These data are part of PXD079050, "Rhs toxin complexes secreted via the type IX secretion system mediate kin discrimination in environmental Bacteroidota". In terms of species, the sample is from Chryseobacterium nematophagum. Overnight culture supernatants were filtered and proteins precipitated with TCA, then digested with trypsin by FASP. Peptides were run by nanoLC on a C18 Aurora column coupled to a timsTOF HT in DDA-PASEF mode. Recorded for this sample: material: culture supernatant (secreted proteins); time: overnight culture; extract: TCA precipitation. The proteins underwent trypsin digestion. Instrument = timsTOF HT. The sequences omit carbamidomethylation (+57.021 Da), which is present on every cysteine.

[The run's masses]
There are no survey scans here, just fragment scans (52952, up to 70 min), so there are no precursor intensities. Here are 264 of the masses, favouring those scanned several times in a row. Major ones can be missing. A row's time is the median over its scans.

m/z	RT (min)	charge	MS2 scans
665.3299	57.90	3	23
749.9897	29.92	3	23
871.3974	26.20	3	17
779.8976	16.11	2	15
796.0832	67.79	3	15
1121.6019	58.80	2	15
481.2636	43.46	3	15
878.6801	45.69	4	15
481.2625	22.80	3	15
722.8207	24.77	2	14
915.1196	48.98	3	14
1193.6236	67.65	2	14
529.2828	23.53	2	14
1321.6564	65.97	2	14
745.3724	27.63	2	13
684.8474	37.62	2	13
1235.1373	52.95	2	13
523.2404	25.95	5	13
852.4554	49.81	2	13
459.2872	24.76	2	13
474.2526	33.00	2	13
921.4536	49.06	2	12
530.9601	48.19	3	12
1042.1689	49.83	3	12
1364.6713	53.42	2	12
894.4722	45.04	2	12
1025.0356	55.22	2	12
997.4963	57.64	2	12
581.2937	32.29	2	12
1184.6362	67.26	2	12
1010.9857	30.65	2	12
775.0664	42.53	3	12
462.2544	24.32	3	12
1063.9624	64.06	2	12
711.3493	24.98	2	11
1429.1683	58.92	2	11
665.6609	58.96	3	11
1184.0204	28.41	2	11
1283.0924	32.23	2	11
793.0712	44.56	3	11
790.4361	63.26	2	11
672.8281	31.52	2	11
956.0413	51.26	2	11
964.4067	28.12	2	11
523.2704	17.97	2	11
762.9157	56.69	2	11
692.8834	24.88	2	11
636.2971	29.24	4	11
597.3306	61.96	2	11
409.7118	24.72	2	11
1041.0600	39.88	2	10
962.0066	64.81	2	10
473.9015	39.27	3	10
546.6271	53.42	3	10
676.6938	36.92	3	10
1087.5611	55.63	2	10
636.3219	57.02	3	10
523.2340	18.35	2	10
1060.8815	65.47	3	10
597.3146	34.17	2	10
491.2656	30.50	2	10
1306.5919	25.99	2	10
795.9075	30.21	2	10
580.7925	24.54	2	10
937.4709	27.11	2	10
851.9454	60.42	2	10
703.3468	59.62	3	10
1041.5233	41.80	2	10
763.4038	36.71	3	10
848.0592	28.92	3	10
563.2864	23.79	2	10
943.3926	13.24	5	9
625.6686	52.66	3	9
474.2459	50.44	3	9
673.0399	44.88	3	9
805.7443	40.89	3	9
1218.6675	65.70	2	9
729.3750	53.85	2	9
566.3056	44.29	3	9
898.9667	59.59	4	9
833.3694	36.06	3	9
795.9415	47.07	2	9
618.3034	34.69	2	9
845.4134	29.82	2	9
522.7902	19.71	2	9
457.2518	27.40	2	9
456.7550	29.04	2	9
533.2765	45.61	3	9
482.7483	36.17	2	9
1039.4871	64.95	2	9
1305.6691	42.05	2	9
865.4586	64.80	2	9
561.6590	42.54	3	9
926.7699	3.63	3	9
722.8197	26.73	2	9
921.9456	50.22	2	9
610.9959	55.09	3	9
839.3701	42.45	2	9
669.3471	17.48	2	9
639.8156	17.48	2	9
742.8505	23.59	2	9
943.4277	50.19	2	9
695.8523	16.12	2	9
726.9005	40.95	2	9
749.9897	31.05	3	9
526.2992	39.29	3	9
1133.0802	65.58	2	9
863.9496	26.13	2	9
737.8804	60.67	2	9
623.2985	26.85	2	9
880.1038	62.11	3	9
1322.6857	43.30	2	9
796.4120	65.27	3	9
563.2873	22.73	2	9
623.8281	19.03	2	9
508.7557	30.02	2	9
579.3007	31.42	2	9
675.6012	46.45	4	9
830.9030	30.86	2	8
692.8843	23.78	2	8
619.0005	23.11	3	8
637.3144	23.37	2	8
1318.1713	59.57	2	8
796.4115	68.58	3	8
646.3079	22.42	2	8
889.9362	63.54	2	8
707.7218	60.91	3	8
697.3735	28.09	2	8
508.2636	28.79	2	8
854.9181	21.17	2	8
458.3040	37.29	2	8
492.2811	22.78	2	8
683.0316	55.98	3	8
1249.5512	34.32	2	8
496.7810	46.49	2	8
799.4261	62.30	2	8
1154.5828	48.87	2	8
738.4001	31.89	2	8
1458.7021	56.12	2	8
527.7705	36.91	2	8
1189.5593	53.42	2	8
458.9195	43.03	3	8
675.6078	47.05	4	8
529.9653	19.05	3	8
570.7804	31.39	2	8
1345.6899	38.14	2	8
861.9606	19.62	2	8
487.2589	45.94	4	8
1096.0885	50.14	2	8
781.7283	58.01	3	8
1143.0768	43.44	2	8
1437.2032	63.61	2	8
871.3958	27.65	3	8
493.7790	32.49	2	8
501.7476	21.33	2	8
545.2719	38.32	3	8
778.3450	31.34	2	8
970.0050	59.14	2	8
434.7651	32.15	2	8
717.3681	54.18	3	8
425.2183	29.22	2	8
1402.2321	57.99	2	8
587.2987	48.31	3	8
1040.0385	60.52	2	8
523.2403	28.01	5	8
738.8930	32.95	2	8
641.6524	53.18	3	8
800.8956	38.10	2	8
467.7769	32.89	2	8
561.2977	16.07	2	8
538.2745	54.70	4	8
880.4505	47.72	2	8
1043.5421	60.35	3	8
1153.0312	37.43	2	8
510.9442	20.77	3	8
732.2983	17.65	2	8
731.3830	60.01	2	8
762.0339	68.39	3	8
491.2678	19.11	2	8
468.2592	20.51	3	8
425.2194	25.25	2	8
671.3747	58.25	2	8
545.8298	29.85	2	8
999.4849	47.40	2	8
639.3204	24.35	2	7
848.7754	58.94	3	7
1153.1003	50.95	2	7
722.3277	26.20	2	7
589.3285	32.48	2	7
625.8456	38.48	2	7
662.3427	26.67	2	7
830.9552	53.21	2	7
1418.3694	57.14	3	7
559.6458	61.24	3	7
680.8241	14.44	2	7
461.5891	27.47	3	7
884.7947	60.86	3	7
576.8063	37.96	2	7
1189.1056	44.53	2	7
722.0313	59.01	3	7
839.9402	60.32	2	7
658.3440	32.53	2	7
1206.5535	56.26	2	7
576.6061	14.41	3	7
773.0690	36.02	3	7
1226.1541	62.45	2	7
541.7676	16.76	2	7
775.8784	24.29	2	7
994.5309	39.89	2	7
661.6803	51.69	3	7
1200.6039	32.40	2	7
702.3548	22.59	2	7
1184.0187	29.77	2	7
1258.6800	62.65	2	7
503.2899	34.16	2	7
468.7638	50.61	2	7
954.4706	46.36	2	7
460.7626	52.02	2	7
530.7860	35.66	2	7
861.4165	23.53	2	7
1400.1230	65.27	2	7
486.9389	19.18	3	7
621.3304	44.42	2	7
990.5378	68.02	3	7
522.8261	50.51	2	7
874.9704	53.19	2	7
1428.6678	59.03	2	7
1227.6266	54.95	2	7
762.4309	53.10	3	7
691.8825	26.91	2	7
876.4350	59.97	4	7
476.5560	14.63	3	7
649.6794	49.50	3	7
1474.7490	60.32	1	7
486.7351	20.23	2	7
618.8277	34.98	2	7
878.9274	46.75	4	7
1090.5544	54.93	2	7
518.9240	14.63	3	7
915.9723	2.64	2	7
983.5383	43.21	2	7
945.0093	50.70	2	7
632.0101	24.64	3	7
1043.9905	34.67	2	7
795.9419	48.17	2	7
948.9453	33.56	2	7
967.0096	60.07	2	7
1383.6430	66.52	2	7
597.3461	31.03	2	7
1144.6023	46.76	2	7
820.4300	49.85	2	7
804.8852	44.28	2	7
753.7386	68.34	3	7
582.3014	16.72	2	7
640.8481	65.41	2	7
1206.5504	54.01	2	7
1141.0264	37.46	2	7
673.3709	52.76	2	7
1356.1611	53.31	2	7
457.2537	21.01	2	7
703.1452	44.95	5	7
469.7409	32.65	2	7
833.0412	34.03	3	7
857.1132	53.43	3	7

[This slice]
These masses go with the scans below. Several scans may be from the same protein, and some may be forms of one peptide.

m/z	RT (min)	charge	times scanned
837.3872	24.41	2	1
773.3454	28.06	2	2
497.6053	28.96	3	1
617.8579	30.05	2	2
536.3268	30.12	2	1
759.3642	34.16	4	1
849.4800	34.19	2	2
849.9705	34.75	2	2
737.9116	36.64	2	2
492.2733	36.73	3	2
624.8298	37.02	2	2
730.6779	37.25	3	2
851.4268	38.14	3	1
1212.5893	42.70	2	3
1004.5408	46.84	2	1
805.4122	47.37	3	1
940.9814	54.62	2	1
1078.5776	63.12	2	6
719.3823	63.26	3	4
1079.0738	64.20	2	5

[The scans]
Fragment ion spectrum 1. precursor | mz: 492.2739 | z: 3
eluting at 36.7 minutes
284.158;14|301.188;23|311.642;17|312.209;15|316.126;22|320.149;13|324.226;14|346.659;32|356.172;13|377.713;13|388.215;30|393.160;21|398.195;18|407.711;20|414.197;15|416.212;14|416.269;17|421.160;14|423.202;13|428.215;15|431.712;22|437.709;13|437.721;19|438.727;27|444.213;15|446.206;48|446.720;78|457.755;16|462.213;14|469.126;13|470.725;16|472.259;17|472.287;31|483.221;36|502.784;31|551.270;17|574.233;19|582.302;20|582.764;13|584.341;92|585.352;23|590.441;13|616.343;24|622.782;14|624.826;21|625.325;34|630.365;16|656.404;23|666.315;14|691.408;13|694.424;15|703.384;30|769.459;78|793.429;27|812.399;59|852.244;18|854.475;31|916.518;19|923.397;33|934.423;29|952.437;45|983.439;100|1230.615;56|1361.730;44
Putative peptide: ILNMSFGKPVSPGK (99%)
Marked peaks: {"y3-NH3": 284.158, "y3": 301.188, "y4": 388.215, "int. LNMS": 446.206, "b4": 472.259, "y6": 584.341, "y12 2+": 624.826, "y7-H2O": 694.424, "y8": 769.459, "y9": 916.518, "y13": 1361.730}

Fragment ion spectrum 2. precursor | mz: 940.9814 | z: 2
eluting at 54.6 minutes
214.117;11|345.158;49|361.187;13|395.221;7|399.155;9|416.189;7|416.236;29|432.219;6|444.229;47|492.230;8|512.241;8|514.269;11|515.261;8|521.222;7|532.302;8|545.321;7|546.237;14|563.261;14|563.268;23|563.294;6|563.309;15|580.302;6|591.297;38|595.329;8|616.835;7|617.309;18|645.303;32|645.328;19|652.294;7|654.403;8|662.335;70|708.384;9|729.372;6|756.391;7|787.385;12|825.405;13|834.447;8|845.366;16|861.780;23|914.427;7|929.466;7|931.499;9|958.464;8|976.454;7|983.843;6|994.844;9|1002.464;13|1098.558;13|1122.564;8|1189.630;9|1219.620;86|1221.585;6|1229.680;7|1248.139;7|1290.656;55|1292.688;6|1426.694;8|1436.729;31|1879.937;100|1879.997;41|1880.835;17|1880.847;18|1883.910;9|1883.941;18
Putative peptide: MVNVFAPGQ[Deamidated]DIYSTIPK (75%)
Marked peaks: {"b3": 345.158, "int. NVF": 361.187, "b4": 444.229, "int. Q[Deamidated]DIY": 521.222, "y5": 545.321, "b5": 591.297, "b6-NH3": 645.303, "b6": 662.335, "y6": 708.384, "y10": 1122.564, "y11": 1219.620, "y12": 1290.656}

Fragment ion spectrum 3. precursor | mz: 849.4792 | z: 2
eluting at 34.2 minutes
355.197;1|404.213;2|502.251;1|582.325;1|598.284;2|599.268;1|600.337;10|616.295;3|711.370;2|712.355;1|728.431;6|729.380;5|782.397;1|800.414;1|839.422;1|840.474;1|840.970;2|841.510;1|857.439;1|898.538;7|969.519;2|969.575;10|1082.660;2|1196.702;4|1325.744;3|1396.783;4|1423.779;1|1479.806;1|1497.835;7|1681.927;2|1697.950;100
Putative peptide: SLTAENIAGIKPVEQK (99%)
Marked peaks: {"b4-H2O": 355.197, "y3": 404.213, "b5": 502.251, "y5-H2O": 582.325, "b6-H2O": 598.284, "b6-NH3": 599.268, "y5": 600.337, "b6": 616.295, "b7-H2O": 711.370, "b7-NH3": 712.355, "y6": 728.431, "b7": 729.380, "b8": 800.414, "b9-H2O": 839.422, "prec-H2O 2+": 840.474, "prec-NH3 2+": 840.970, "y7": 841.510, "b9": 857.439, "y8": 898.538, "y9": 969.575, "y10": 1082.660, "y11": 1196.702, "y12": 1325.744, "y13": 1396.783, "b14": 1423.779, "y14": 1497.835, "prec": 1697.950}

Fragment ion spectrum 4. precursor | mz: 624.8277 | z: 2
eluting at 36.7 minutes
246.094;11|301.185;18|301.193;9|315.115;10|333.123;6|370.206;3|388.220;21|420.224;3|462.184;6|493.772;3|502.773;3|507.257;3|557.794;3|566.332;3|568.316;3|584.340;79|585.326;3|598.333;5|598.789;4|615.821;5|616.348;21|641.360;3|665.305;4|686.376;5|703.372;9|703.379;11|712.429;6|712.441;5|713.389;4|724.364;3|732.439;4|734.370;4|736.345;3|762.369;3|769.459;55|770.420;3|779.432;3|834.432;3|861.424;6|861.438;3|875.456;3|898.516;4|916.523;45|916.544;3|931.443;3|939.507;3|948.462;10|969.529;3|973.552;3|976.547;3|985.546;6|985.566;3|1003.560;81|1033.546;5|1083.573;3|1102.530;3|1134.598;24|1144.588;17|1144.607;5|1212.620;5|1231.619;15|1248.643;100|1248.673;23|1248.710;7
Relative to scan 1, the neutral mass is about 226.16 Da lighter. The peaks in common include scan 1's y3, y4, y6, y8 and y9. Moved by the same mass: that scan's b4 to 246.094 (b2 here).
Putative peptide: NMSFGKPVSPGK (99%)
Marked peaks: {"b2": 246.094, "y3": 301.185, "b3-H2O": 315.115, "b3": 333.123, "y4-H2O": 370.206, "y4": 388.220, "int. SFGK": 420.224, "b4-H2O": 462.184, "y10-NH3 2+": 493.772, "y6-H2O": 566.332, "y6": 584.340, "prec-H2O 2+": 615.821, "b6": 665.305, "y7": 712.441, "a7": 734.370, "b7": 762.369, "y8": 769.459, "b8": 861.424, "y9-H2O": 898.516, "y9": 916.523, "b9-NH3": 931.443, "b9": 948.462, "y10-H2O": 985.546, "y10": 1003.560, "b11": 1102.530, "y11": 1134.598, "prec": 1248.643}

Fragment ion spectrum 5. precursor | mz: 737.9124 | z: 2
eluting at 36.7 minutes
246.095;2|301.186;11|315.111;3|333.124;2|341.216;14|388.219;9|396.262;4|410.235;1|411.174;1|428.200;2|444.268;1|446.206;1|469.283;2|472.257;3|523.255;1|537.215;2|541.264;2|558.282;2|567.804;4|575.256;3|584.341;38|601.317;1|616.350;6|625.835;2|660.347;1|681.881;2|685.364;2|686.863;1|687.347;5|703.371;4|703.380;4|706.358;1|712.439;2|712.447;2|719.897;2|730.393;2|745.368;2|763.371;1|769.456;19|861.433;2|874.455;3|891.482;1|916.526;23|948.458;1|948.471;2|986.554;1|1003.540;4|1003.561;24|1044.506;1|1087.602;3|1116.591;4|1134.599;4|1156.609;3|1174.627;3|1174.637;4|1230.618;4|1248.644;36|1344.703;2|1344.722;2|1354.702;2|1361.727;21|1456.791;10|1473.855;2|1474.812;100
Same neutral mass as scan 1, at another charge and at about the same time. Shared peaks include that scan's b4, y3, y4, y6, y8, y9 and y13.
Putative peptide: ILNMSFGKPVSPGK (99%)
Marked peaks: {"y3": 301.186, "int. NMS-H2O": 315.111, "int. NMS": 333.124, "b3": 341.216, "y4": 388.219, "int. LNMS": 446.206, "y5-H2O": 469.283, "b4": 472.257, "y11 2+": 567.804, "y6": 584.341, "b6": 706.358, "y7": 712.439, "b7-H2O": 745.368, "b7": 763.371, "y8": 769.456, "b8-NH3": 874.455, "b8": 891.482, "y9": 916.526, "y10": 1003.561, "b10": 1087.602, "y11-H2O": 1116.591, "y11": 1134.599, "b11-H2O": 1156.609, "b11": 1174.627, "y12-H2O": 1230.618, "y12": 1248.644, "y13-NH3": 1344.703, "y13": 1361.727, "prec": 1474.812}

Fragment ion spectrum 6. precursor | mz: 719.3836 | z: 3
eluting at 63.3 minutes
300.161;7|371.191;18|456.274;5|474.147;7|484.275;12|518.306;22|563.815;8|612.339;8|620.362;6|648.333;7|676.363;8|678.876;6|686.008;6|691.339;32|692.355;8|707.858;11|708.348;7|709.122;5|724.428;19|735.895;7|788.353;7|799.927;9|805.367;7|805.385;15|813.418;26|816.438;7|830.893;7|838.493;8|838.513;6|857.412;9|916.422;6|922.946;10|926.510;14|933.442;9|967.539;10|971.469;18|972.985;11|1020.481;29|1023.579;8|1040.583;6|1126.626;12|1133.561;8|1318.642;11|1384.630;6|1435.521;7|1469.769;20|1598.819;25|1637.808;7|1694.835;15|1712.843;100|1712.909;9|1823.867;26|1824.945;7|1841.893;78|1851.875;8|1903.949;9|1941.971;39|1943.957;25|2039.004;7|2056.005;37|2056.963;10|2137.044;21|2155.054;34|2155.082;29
Putative peptide: DAIALQILGQISQNPEFNGK (99%)
Marked peaks: {"b3": 300.161, "b4": 371.191, "b5": 484.275, "b6": 612.339, "y6": 691.339, "y13-NH3 2+": 707.858, "y7-NH3": 788.353, "y7": 805.385, "b8": 838.513, "y8-NH3": 916.422, "y8": 933.442, "y9": 1020.481, "b10": 1023.579, "y10": 1133.561, "y12": 1318.642}

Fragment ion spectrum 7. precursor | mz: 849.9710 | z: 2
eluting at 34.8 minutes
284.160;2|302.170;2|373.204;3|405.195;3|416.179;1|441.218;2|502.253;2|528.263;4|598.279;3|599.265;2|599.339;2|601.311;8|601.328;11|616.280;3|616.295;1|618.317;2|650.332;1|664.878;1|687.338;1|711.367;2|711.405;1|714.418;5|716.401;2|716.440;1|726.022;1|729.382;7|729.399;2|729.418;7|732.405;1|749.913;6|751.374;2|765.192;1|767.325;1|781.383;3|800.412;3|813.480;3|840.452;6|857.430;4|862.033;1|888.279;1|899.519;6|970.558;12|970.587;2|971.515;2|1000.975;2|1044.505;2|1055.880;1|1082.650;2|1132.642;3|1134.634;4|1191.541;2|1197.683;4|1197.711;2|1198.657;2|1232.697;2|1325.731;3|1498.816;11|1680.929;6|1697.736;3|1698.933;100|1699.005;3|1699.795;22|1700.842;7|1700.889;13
Compared with scan 3, this peptide measures about 0.98 Da heavier. Shared peaks include scan 3's b5, b6, b7, b8 and b9. Moved by the same mass: that scan's y3 to 405.195, y5 to 601.311, y6 to 729.418, y8 to 899.519, y9 to 970.558.
Putative peptide: SLTAENIAGIKPVEQ[Deamidated]K (98%)
Marked peaks: {"b3-H2O": 284.160, "b3": 302.170, "b4": 373.204, "y3": 405.195, "int. TAEN": 416.179, "b5": 502.253, "b6-H2O": 598.279, "b6-NH3": 599.265, "y11 2+": 599.339, "y5": 601.311, "b6": 616.295, "b7-H2O": 711.367, "y6-H2O": 711.405, "b7": 729.382, "y6": 729.418, "y14 2+": 749.913, "b8": 800.412, "b9": 857.430, "y8": 899.519, "y9": 970.558, "y11": 1197.683, "y14": 1498.816, "prec": 1698.933}

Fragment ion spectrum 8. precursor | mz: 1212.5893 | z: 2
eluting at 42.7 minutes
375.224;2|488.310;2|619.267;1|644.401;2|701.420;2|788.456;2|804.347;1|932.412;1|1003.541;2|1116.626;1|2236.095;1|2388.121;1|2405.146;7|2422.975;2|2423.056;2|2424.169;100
Putative peptide: TSNQSTANQFNDLSQSGGVIDLK (90%)
Marked peaks: {"y3": 375.224, "y4": 488.310, "b6": 619.267, "y6": 644.401, "y7": 701.420, "y8": 788.456, "b8": 804.347, "b9": 932.412, "y10": 1003.541, "y11": 1116.626, "y21": 2236.095, "prec": 2424.169}

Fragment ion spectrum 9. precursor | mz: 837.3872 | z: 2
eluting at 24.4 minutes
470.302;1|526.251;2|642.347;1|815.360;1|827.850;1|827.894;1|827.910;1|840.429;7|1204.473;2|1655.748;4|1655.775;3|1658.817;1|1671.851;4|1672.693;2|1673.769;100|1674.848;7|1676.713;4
Putative peptide: KEIVGDNYNDYSEK (60%)
Marked peaks: {"b4": 470.302, "y4": 526.251, "b6": 642.347, "y10": 1204.473, "prec": 1673.769}

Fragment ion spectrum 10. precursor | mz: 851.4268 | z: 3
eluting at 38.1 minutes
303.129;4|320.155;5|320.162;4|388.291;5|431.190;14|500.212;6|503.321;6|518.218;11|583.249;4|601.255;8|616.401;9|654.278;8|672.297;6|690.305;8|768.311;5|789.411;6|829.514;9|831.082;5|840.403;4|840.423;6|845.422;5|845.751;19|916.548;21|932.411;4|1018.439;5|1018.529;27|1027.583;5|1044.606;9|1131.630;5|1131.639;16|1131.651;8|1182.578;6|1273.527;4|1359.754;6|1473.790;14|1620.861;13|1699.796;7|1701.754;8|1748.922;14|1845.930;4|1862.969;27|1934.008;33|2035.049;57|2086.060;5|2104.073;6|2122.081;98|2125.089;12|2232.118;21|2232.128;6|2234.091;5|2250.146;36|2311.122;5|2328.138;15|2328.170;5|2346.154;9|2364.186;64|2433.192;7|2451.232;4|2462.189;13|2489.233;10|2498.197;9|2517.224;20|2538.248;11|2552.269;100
Against scan 8, the neutral mass is about 128.09 Da heavier. Shared peaks include scan 8's b9. Moved by the same mass: that scan's y3 to 503.321 (y4 here), y4 to 616.401 (y5 here), y7 to 829.514 (y8 here), y8 to 916.548 (y9 here), y10 to 1131.639 (y11 here).
Putative peptide: TSNQSTANQFNDLSQSGGVIDLKK (99%)
Marked peaks: {"b3": 303.129, "y3": 388.291, "b4": 431.190, "b5-H2O": 500.212, "y4": 503.321, "b5": 518.218, "b6-H2O": 601.255, "y5": 616.401, "b7-H2O": 672.297, "b7": 690.305, "y8": 829.514, "prec-H2O 3+": 845.422, "prec-NH3 3+": 845.751, "y9": 916.548, "b9": 932.411, "y10-NH3": 1027.583, "y10": 1044.606, "y11": 1131.639, "y22 2+": 1182.578, "y13": 1359.754, "y14": 1473.790, "y15": 1620.861, "y16": 1748.922, "y17-NH3": 1845.930, "y17": 1862.969, "y18": 1934.008, "y19": 2035.049, "y20-H2O": 2104.073, "y20": 2122.081, "y21-H2O": 2232.128, "y21": 2250.146, "y22-H2O": 2346.154, "y22": 2364.186, "y23-H2O": 2433.192, "y23": 2451.232, "prec": 2552.269}

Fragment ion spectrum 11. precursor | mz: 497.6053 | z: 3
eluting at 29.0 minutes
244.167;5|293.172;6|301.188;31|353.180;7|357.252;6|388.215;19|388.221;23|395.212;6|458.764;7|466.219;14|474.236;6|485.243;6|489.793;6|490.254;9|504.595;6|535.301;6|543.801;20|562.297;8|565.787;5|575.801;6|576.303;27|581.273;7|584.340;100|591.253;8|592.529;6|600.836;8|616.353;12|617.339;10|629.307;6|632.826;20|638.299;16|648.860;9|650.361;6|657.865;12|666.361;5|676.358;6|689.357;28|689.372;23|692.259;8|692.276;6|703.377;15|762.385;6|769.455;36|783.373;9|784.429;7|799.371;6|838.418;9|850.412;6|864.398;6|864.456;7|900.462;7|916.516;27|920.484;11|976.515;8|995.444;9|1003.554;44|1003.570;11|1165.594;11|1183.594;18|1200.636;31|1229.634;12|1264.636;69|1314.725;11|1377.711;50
Compared with scan 5, this peptide measures about 15.98 Da heavier. The peaks in common include that scan's y3, y4, y6, y8, y9 and y10. Shifted by that mass, divided by the ion's charge: that scan's y11 2+ to 575.801, y12 to 1264.636, y13 to 1377.711.
Putative peptide: ILNM[Oxidation]SFGKPVSPGK (99%)
Marked peaks: {"y3": 301.188, "y4": 388.221, "y9 2+": 458.764, "y11-CH4SO 2+": 543.801, "y11 2+": 575.801, "y6": 584.340, "y12 2+": 632.826, "y13 2+": 689.357, "y8": 769.455, "y9": 916.516, "y10": 1003.554, "y12-CH4SO": 1200.636, "y12": 1264.636, "y13": 1377.711}

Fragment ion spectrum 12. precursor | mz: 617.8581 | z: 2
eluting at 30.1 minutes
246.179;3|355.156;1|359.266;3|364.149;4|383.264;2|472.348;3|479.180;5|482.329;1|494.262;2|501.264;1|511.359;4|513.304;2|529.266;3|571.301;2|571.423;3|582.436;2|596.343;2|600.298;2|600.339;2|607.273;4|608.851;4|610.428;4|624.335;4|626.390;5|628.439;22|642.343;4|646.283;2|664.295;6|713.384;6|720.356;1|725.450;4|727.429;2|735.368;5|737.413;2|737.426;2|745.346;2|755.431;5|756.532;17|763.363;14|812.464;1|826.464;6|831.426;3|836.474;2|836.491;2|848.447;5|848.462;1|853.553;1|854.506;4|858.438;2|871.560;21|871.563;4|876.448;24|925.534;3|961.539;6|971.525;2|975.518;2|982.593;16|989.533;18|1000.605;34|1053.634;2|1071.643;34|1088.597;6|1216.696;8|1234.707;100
Putative peptide: YAEDKGVLLVK (99%)
Marked peaks: {"y2": 246.179, "y3": 359.266, "b3": 364.149, "int. GVLL": 383.264, "y4": 472.348, "b4": 479.180, "y5": 571.423, "b5": 607.273, "prec-H2O 2+": 608.851, "y6": 628.439, "b6-H2O": 646.283, "b6": 664.295, "a7": 735.368, "b7-H2O": 745.346, "y7": 756.532, "b7": 763.363, "a8": 848.447, "y8-H2O": 853.553, "b8-H2O": 858.438, "y8": 871.563, "b8": 876.448, "a9": 961.539, "b9-H2O": 971.525, "y9-H2O": 982.593, "b9": 989.533, "y9": 1000.605, "y10-H2O": 1053.634, "y10": 1071.643, "b10": 1088.597, "prec": 1234.707}

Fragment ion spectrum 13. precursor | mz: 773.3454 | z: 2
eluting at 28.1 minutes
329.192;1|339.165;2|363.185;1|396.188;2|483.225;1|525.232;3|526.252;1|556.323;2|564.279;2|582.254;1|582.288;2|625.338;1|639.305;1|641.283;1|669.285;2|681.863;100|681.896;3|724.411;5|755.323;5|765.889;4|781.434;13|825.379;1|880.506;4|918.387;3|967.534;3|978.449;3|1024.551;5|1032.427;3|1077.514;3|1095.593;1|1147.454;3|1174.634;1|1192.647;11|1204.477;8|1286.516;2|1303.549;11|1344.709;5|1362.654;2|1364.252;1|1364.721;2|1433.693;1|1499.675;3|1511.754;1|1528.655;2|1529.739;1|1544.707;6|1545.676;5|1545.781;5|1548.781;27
Putative peptide: EIVGDNYNDYSEK (90%)
Marked peaks: {"y3": 363.185, "y4": 526.252, "y5": 641.283, "y6": 755.323, "y7": 918.387, "y8": 1032.427, "y9": 1147.454, "y10": 1204.477, "y11-NH3": 1286.516, "y11": 1303.549, "prec": 1545.676}

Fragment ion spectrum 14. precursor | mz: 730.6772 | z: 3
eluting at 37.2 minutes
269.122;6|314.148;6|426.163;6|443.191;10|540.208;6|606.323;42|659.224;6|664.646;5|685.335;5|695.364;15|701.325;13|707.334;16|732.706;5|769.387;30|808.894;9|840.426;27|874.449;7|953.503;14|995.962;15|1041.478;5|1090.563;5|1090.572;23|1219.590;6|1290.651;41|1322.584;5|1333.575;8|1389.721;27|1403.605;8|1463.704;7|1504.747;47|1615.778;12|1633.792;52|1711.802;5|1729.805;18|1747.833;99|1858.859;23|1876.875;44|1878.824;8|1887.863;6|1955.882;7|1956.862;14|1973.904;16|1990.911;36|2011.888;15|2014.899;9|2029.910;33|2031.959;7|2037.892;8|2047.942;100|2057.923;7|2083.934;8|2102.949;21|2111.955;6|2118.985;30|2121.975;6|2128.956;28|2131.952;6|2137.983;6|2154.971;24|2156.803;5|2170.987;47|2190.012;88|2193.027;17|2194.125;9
Putative peptide: AAGNENEDVAEHLAYPTNFK (99%)
Marked peaks: {"b4": 314.148, "b5-NH3": 426.163, "b5": 443.191, "b6-NH3": 540.208, "y5": 606.323, "y12 2+": 695.364, "y6": 769.387, "y7": 840.426, "y8": 953.503, "y17 2+": 995.962, "y9": 1090.572, "y11": 1290.651, "b13-NH3": 1333.575, "y12": 1389.721, "y13": 1504.747, "y14-H2O": 1615.778, "y14": 1633.792, "y15": 1747.833, "y16-H2O": 1858.859, "y16": 1876.875, "b18-H2O": 1878.824, "y17-NH3": 1973.904, "y17": 1990.911, "y18": 2047.942, "y19": 2118.985, "prec": 2190.012}

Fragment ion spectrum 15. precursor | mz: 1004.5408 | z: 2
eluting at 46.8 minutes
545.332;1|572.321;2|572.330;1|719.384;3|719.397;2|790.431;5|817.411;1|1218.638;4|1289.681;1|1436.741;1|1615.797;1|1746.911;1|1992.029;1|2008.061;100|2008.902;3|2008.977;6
Putative peptide: KMVNVFAPGQDIYSTIPK (55%)
Marked peaks: {"y5": 545.332, "b5": 572.321, "b6": 719.397, "b7": 790.431, "b15-H2O 2+": 817.411, "y11": 1218.638, "y12": 1289.681, "y13": 1436.741, "b16-H2O": 1746.911, "prec": 2008.061}

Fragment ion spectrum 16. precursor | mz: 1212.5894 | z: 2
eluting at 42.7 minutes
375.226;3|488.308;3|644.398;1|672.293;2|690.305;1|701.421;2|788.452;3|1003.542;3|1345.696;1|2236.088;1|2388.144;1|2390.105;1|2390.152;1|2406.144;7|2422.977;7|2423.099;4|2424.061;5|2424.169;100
The same precursor as scan 8 and at about the same time. Recurring here: scan 8's y3, y4, y6, y7, y8, y10 and y21.
Putative peptide: TSNQSTANQFNDLSQSGGVIDLK (90%)
Marked peaks: {"y3": 375.226, "y4": 488.308, "y6": 644.398, "b7-H2O": 672.293, "b7": 690.305, "y7": 701.421, "y8": 788.452, "y10": 1003.542, "y13": 1345.696, "y21": 2236.088, "prec": 2424.169}

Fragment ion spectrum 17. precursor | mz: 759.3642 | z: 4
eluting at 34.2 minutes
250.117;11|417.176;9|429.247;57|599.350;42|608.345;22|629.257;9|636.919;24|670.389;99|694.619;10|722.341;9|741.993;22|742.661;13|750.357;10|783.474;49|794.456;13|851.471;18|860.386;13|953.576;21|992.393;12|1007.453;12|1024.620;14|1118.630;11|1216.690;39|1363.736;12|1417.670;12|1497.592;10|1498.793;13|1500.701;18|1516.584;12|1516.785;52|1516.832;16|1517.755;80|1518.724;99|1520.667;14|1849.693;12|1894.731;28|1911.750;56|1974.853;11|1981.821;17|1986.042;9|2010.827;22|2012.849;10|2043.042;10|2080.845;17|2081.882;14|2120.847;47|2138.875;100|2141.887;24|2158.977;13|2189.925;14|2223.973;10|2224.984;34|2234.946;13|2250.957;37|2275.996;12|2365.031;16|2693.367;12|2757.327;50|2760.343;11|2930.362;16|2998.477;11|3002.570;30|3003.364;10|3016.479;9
Putative peptide: NYGNNHYEGPDAM[Oxidation]HGTHVAGIIAGLPQGK (90%)
Marked peaks: {"a2": 250.117, "y4": 429.247, "y6": 599.350, "y7": 670.389, "b19 3+": 694.619, "y8": 783.474, "y10": 953.576, "b8": 992.393, "y11": 1024.620, "b17-NH3": 1894.731, "b17": 1911.750, "y20": 1986.042, "b18": 2010.827, "y21": 2043.042, "b19": 2081.882, "b20-H2O": 2120.847, "b20": 2138.875, "b21-NH3": 2234.946, "b22": 2365.031, "y27": 2757.327}

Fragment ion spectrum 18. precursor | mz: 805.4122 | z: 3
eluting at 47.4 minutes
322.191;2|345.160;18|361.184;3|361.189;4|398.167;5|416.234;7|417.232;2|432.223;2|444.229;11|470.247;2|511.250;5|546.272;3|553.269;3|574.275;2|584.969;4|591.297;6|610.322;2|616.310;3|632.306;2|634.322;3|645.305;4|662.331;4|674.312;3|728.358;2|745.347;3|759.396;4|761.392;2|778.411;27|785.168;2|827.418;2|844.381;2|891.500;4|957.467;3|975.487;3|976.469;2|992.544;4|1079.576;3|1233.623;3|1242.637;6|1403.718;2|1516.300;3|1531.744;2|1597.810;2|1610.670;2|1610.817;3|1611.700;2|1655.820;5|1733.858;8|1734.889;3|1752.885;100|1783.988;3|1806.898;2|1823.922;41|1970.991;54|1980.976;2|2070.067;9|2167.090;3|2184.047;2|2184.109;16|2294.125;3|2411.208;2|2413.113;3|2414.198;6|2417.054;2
Putative peptide: MVNVFAPGQDIYSTIPKNEYK (99%)
Marked peaks: {"b3": 345.160, "int. NVF": 361.189, "int. PGQD": 398.167, "a4": 416.234, "int. NVFA": 432.223, "b4": 444.229, "int. PGQDI": 511.250, "y4": 553.269, "b5-NH3": 574.275, "b5": 591.297, "int. PKNEY": 632.306, "b6-NH3": 645.305, "b6": 662.331, "int. PGQDIY": 674.312, "b7": 759.396, "y6-NH3": 761.392, "y6": 778.411, "y7": 891.500, "y8": 992.544, "y9": 1079.576, "y10": 1242.637, "y14": 1655.820, "b16": 1733.858, "y15-H2O": 1734.889, "y15": 1752.885, "y16-NH3": 1806.898, "y16": 1823.922, "y17": 1970.991, "y18": 2070.067, "y19-NH3": 2167.090, "y19": 2184.109, "prec": 2414.198}

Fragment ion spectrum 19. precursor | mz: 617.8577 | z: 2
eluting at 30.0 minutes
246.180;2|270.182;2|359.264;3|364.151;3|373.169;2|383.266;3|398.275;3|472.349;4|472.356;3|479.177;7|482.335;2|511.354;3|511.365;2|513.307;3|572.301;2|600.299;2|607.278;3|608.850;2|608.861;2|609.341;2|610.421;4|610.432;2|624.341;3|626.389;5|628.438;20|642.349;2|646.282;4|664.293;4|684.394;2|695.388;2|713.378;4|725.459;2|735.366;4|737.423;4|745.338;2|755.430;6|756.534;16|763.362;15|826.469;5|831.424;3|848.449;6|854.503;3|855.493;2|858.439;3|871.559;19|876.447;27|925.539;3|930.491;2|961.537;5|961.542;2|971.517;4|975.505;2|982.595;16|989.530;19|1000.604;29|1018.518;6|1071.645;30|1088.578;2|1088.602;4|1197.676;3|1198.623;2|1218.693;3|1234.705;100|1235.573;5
Same precursor as scan 12 and at about the same time. Recurring here: that scan's y2, y3, y4, y6, y7, y8, y9 and y10.
Putative peptide: YAEDKGVLLVK (99%)
Marked peaks: {"y2": 246.180, "int. GVL": 270.182, "y3": 359.264, "b3": 364.151, "int. EDK": 373.169, "int. GVLL": 383.266, "int. KGVL": 398.275, "y4": 472.349, "b4": 479.177, "b5": 607.278, "prec-H2O 2+": 608.850, "prec-NH3 2+": 609.341, "y6": 628.438, "b6-H2O": 646.282, "b6": 664.293, "a7": 735.366, "y7": 756.534, "b7": 763.362, "a8": 848.449, "b8-H2O": 858.439, "y8": 871.559, "b8": 876.447, "a9": 961.537, "b9-H2O": 971.517, "y9-H2O": 982.595, "b9": 989.530, "y9": 1000.604, "y10": 1071.645, "b10": 1088.602, "prec": 1234.705}

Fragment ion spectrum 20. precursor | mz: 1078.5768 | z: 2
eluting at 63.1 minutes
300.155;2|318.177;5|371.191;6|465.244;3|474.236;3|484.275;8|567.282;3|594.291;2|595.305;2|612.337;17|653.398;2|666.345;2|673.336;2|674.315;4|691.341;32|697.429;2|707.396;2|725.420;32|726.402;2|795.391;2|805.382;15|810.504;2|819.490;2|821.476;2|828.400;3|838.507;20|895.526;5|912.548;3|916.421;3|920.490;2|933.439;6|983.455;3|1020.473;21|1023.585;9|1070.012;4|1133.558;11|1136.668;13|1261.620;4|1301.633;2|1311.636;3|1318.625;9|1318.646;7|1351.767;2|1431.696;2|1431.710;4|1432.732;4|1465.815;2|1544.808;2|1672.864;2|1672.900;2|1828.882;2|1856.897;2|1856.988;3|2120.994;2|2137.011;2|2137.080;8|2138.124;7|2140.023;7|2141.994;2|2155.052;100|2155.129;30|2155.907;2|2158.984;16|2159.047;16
The same neutral mass as scan 6, in a different charge state and at about the same time. Recurring here: that scan's b8, b10, y6, y7, y8, y9, y10 and y12.
Putative peptide: DAIALQILGQISQNPEFNGK (99%)
Marked peaks: {"b3": 300.155, "y3": 318.177, "b4": 371.191, "y4": 465.244, "b5": 484.275, "y10 2+": 567.282, "y5": 594.291, "b6-NH3": 595.305, "b6": 612.337, "y6-H2O": 673.336, "y6-NH3": 674.315, "y6": 691.341, "a7": 697.429, "b7": 725.420, "y7": 805.382, "a8": 810.504, "b8-NH3": 821.476, "b8": 838.507, "b9": 895.526, "y8-NH3": 916.421, "y17-NH3 2+": 920.490, "y8": 933.439, "y9": 1020.473, "b10": 1023.585, "y10": 1133.558, "b11": 1136.668, "y11": 1261.620, "y12": 1318.646, "b13": 1351.767, "y13": 1431.710, "b14": 1465.815, "y14": 1544.808, "y15": 1672.864, "y17": 1856.988}

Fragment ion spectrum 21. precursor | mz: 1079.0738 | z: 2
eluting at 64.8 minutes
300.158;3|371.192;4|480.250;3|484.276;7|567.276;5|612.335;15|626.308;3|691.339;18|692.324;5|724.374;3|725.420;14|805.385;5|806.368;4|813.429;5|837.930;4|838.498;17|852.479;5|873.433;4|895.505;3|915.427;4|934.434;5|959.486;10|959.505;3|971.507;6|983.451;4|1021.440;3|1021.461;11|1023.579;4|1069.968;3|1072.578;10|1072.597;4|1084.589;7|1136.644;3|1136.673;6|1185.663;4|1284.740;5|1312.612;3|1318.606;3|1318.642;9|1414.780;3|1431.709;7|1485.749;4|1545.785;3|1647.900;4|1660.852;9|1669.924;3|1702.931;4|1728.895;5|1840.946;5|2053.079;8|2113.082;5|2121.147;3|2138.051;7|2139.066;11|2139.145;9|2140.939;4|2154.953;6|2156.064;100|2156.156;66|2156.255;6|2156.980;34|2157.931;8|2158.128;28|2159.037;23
Putative peptide: DAIALQILGQISQNPEFNGK isolated at M+1 (60%) or DAIALQILGQISQNPEFN[Deamidated]GK (10%) or DAIALQILGQISQ[Deamidated]NPEFNGK (10%) or DAIALQILGQISQN[Deamidated]PEFNGK (5%)
Marked peaks (best match): {"b3": 300.158, "b4": 371.192, "b5": 484.276, "y10 2+": 567.276, "b6": 612.335, "y6": 691.339, "b7": 725.420, "y7": 805.385, "b8": 838.498, "y8-H2O": 915.427, "b10": 1023.579, "b11": 1136.673, "y12": 1318.642, "y13": 1431.709}

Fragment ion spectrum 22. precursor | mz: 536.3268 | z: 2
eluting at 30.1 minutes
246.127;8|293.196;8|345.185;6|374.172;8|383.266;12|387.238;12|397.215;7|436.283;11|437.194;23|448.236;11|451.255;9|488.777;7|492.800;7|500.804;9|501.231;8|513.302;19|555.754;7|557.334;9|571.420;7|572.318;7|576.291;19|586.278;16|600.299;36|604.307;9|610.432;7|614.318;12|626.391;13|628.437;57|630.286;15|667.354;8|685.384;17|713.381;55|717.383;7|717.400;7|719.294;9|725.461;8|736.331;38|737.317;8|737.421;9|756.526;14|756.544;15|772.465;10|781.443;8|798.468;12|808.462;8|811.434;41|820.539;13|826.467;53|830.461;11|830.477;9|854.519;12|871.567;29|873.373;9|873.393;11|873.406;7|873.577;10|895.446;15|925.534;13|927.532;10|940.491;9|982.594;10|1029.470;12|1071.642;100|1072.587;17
Relative to scan 19, this peptide measures about 163.06 Da lighter. The peaks in common include scan 19's y6, y7 and y8. Moved by the same mass: scan 19's b6 to 501.231 (b5 here), b7 to 600.299 (b6 here), b8 to 713.381 (b7 here), b9 to 826.467 (b8 here), b10 to 925.534 (b9 here).
Putative peptide: AEDKGVLLVK (99%)
Marked peaks: {"int. GVLL": 383.266, "y8 2+": 436.283, "y9 2+": 500.804, "b5": 501.231, "y5": 571.420, "b6": 600.299, "y6": 628.437, "a7": 685.384, "b7": 713.381, "y7": 756.526, "a8": 798.468, "b8-H2O": 808.462, "b8": 826.467, "y8": 871.567, "b9": 925.534, "y9-H2O": 982.594, "prec": 1071.642}

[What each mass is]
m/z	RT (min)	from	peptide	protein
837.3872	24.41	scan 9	KEIVGDNYNDYSEK (uncertain)	Peptidase S8 (A0A3M7L7S0), if the peptide is right
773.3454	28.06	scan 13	EIVGDNYNDYSEK	Peptidase S8 (A0A3M7L7S0)
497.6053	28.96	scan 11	ILNM[Oxidation]SFGKPVSPGK	Peptidase S8 (A0A3M7L7S0)
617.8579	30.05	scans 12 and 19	YAEDKGVLLVK	Peptidase S8 (A0A3M7L7S0)
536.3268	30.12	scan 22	AEDKGVLLVK	Peptidase S8 (A0A3M7L7S0)
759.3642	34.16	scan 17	NYGNNHYEGPDAM[Oxidation]HGTHVAGIIAGLPQGK	Peptidase S8 (A0A3M7L7S0)
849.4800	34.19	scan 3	SLTAENIAGIKPVEQK	Peptidase S8 (A0A3M7L7S0)
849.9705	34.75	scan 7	SLTAENIAGIKPVEQ[Deamidated]K	Peptidase S8 (A0A3M7L7S0)
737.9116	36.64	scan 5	ILNMSFGKPVSPGK	Peptidase S8 (A0A3M7L7S0)
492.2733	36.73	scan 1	ILNMSFGKPVSPGK	Peptidase S8 (A0A3M7L7S0)
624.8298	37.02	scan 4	NMSFGKPVSPGK	Peptidase S8 (A0A3M7L7S0)
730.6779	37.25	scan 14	AAGNENEDVAEHLAYPTNFK	Peptidase S8 (A0A3M7L7S0)
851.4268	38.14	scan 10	TSNQSTANQFNDLSQSGGVIDLKK	Peptidase S8 (A0A3M7L7S0)
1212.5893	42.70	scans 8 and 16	TSNQSTANQFNDLSQSGGVIDLK	Peptidase S8 (A0A3M7L7S0)
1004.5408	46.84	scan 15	KMVNVFAPGQDIYSTIPK (uncertain)	Peptidase S8 (A0A3M7L7S0), if the peptide is right
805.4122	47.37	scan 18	MVNVFAPGQDIYSTIPKNEYK	Peptidase S8 (A0A3M7L7S0)
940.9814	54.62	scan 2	MVNVFAPGQ[Deamidated]DIYSTIPK (uncertain)	Peptidase S8 (A0A3M7L7S0), if the peptide is right
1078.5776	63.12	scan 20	DAIALQILGQISQNPEFNGK	Peptidase S8 (A0A3M7L7S0)
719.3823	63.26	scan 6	DAIALQILGQISQNPEFNGK	Peptidase S8 (A0A3M7L7S0)
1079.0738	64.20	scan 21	DAIALQILGQISQNPEFNGK isolated at M+1 (modification uncertain)	Peptidase S8 (A0A3M7L7S0)

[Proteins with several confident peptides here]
- Scans 1, 3, 4, 5, 6, 7, 8, 10, 11, 12, 13, 14, 16, 17, 18, 19, 20, 21 and 22: 12 peptides of Peptidase S8 (D1632_14605, A0A3M7L7S0). These scans cover residues 203-238, 274-315, 358-371, 380-410, 446-466 and 504-527 of its 556 residues. Scans 2, 9 and 15 may belong here too.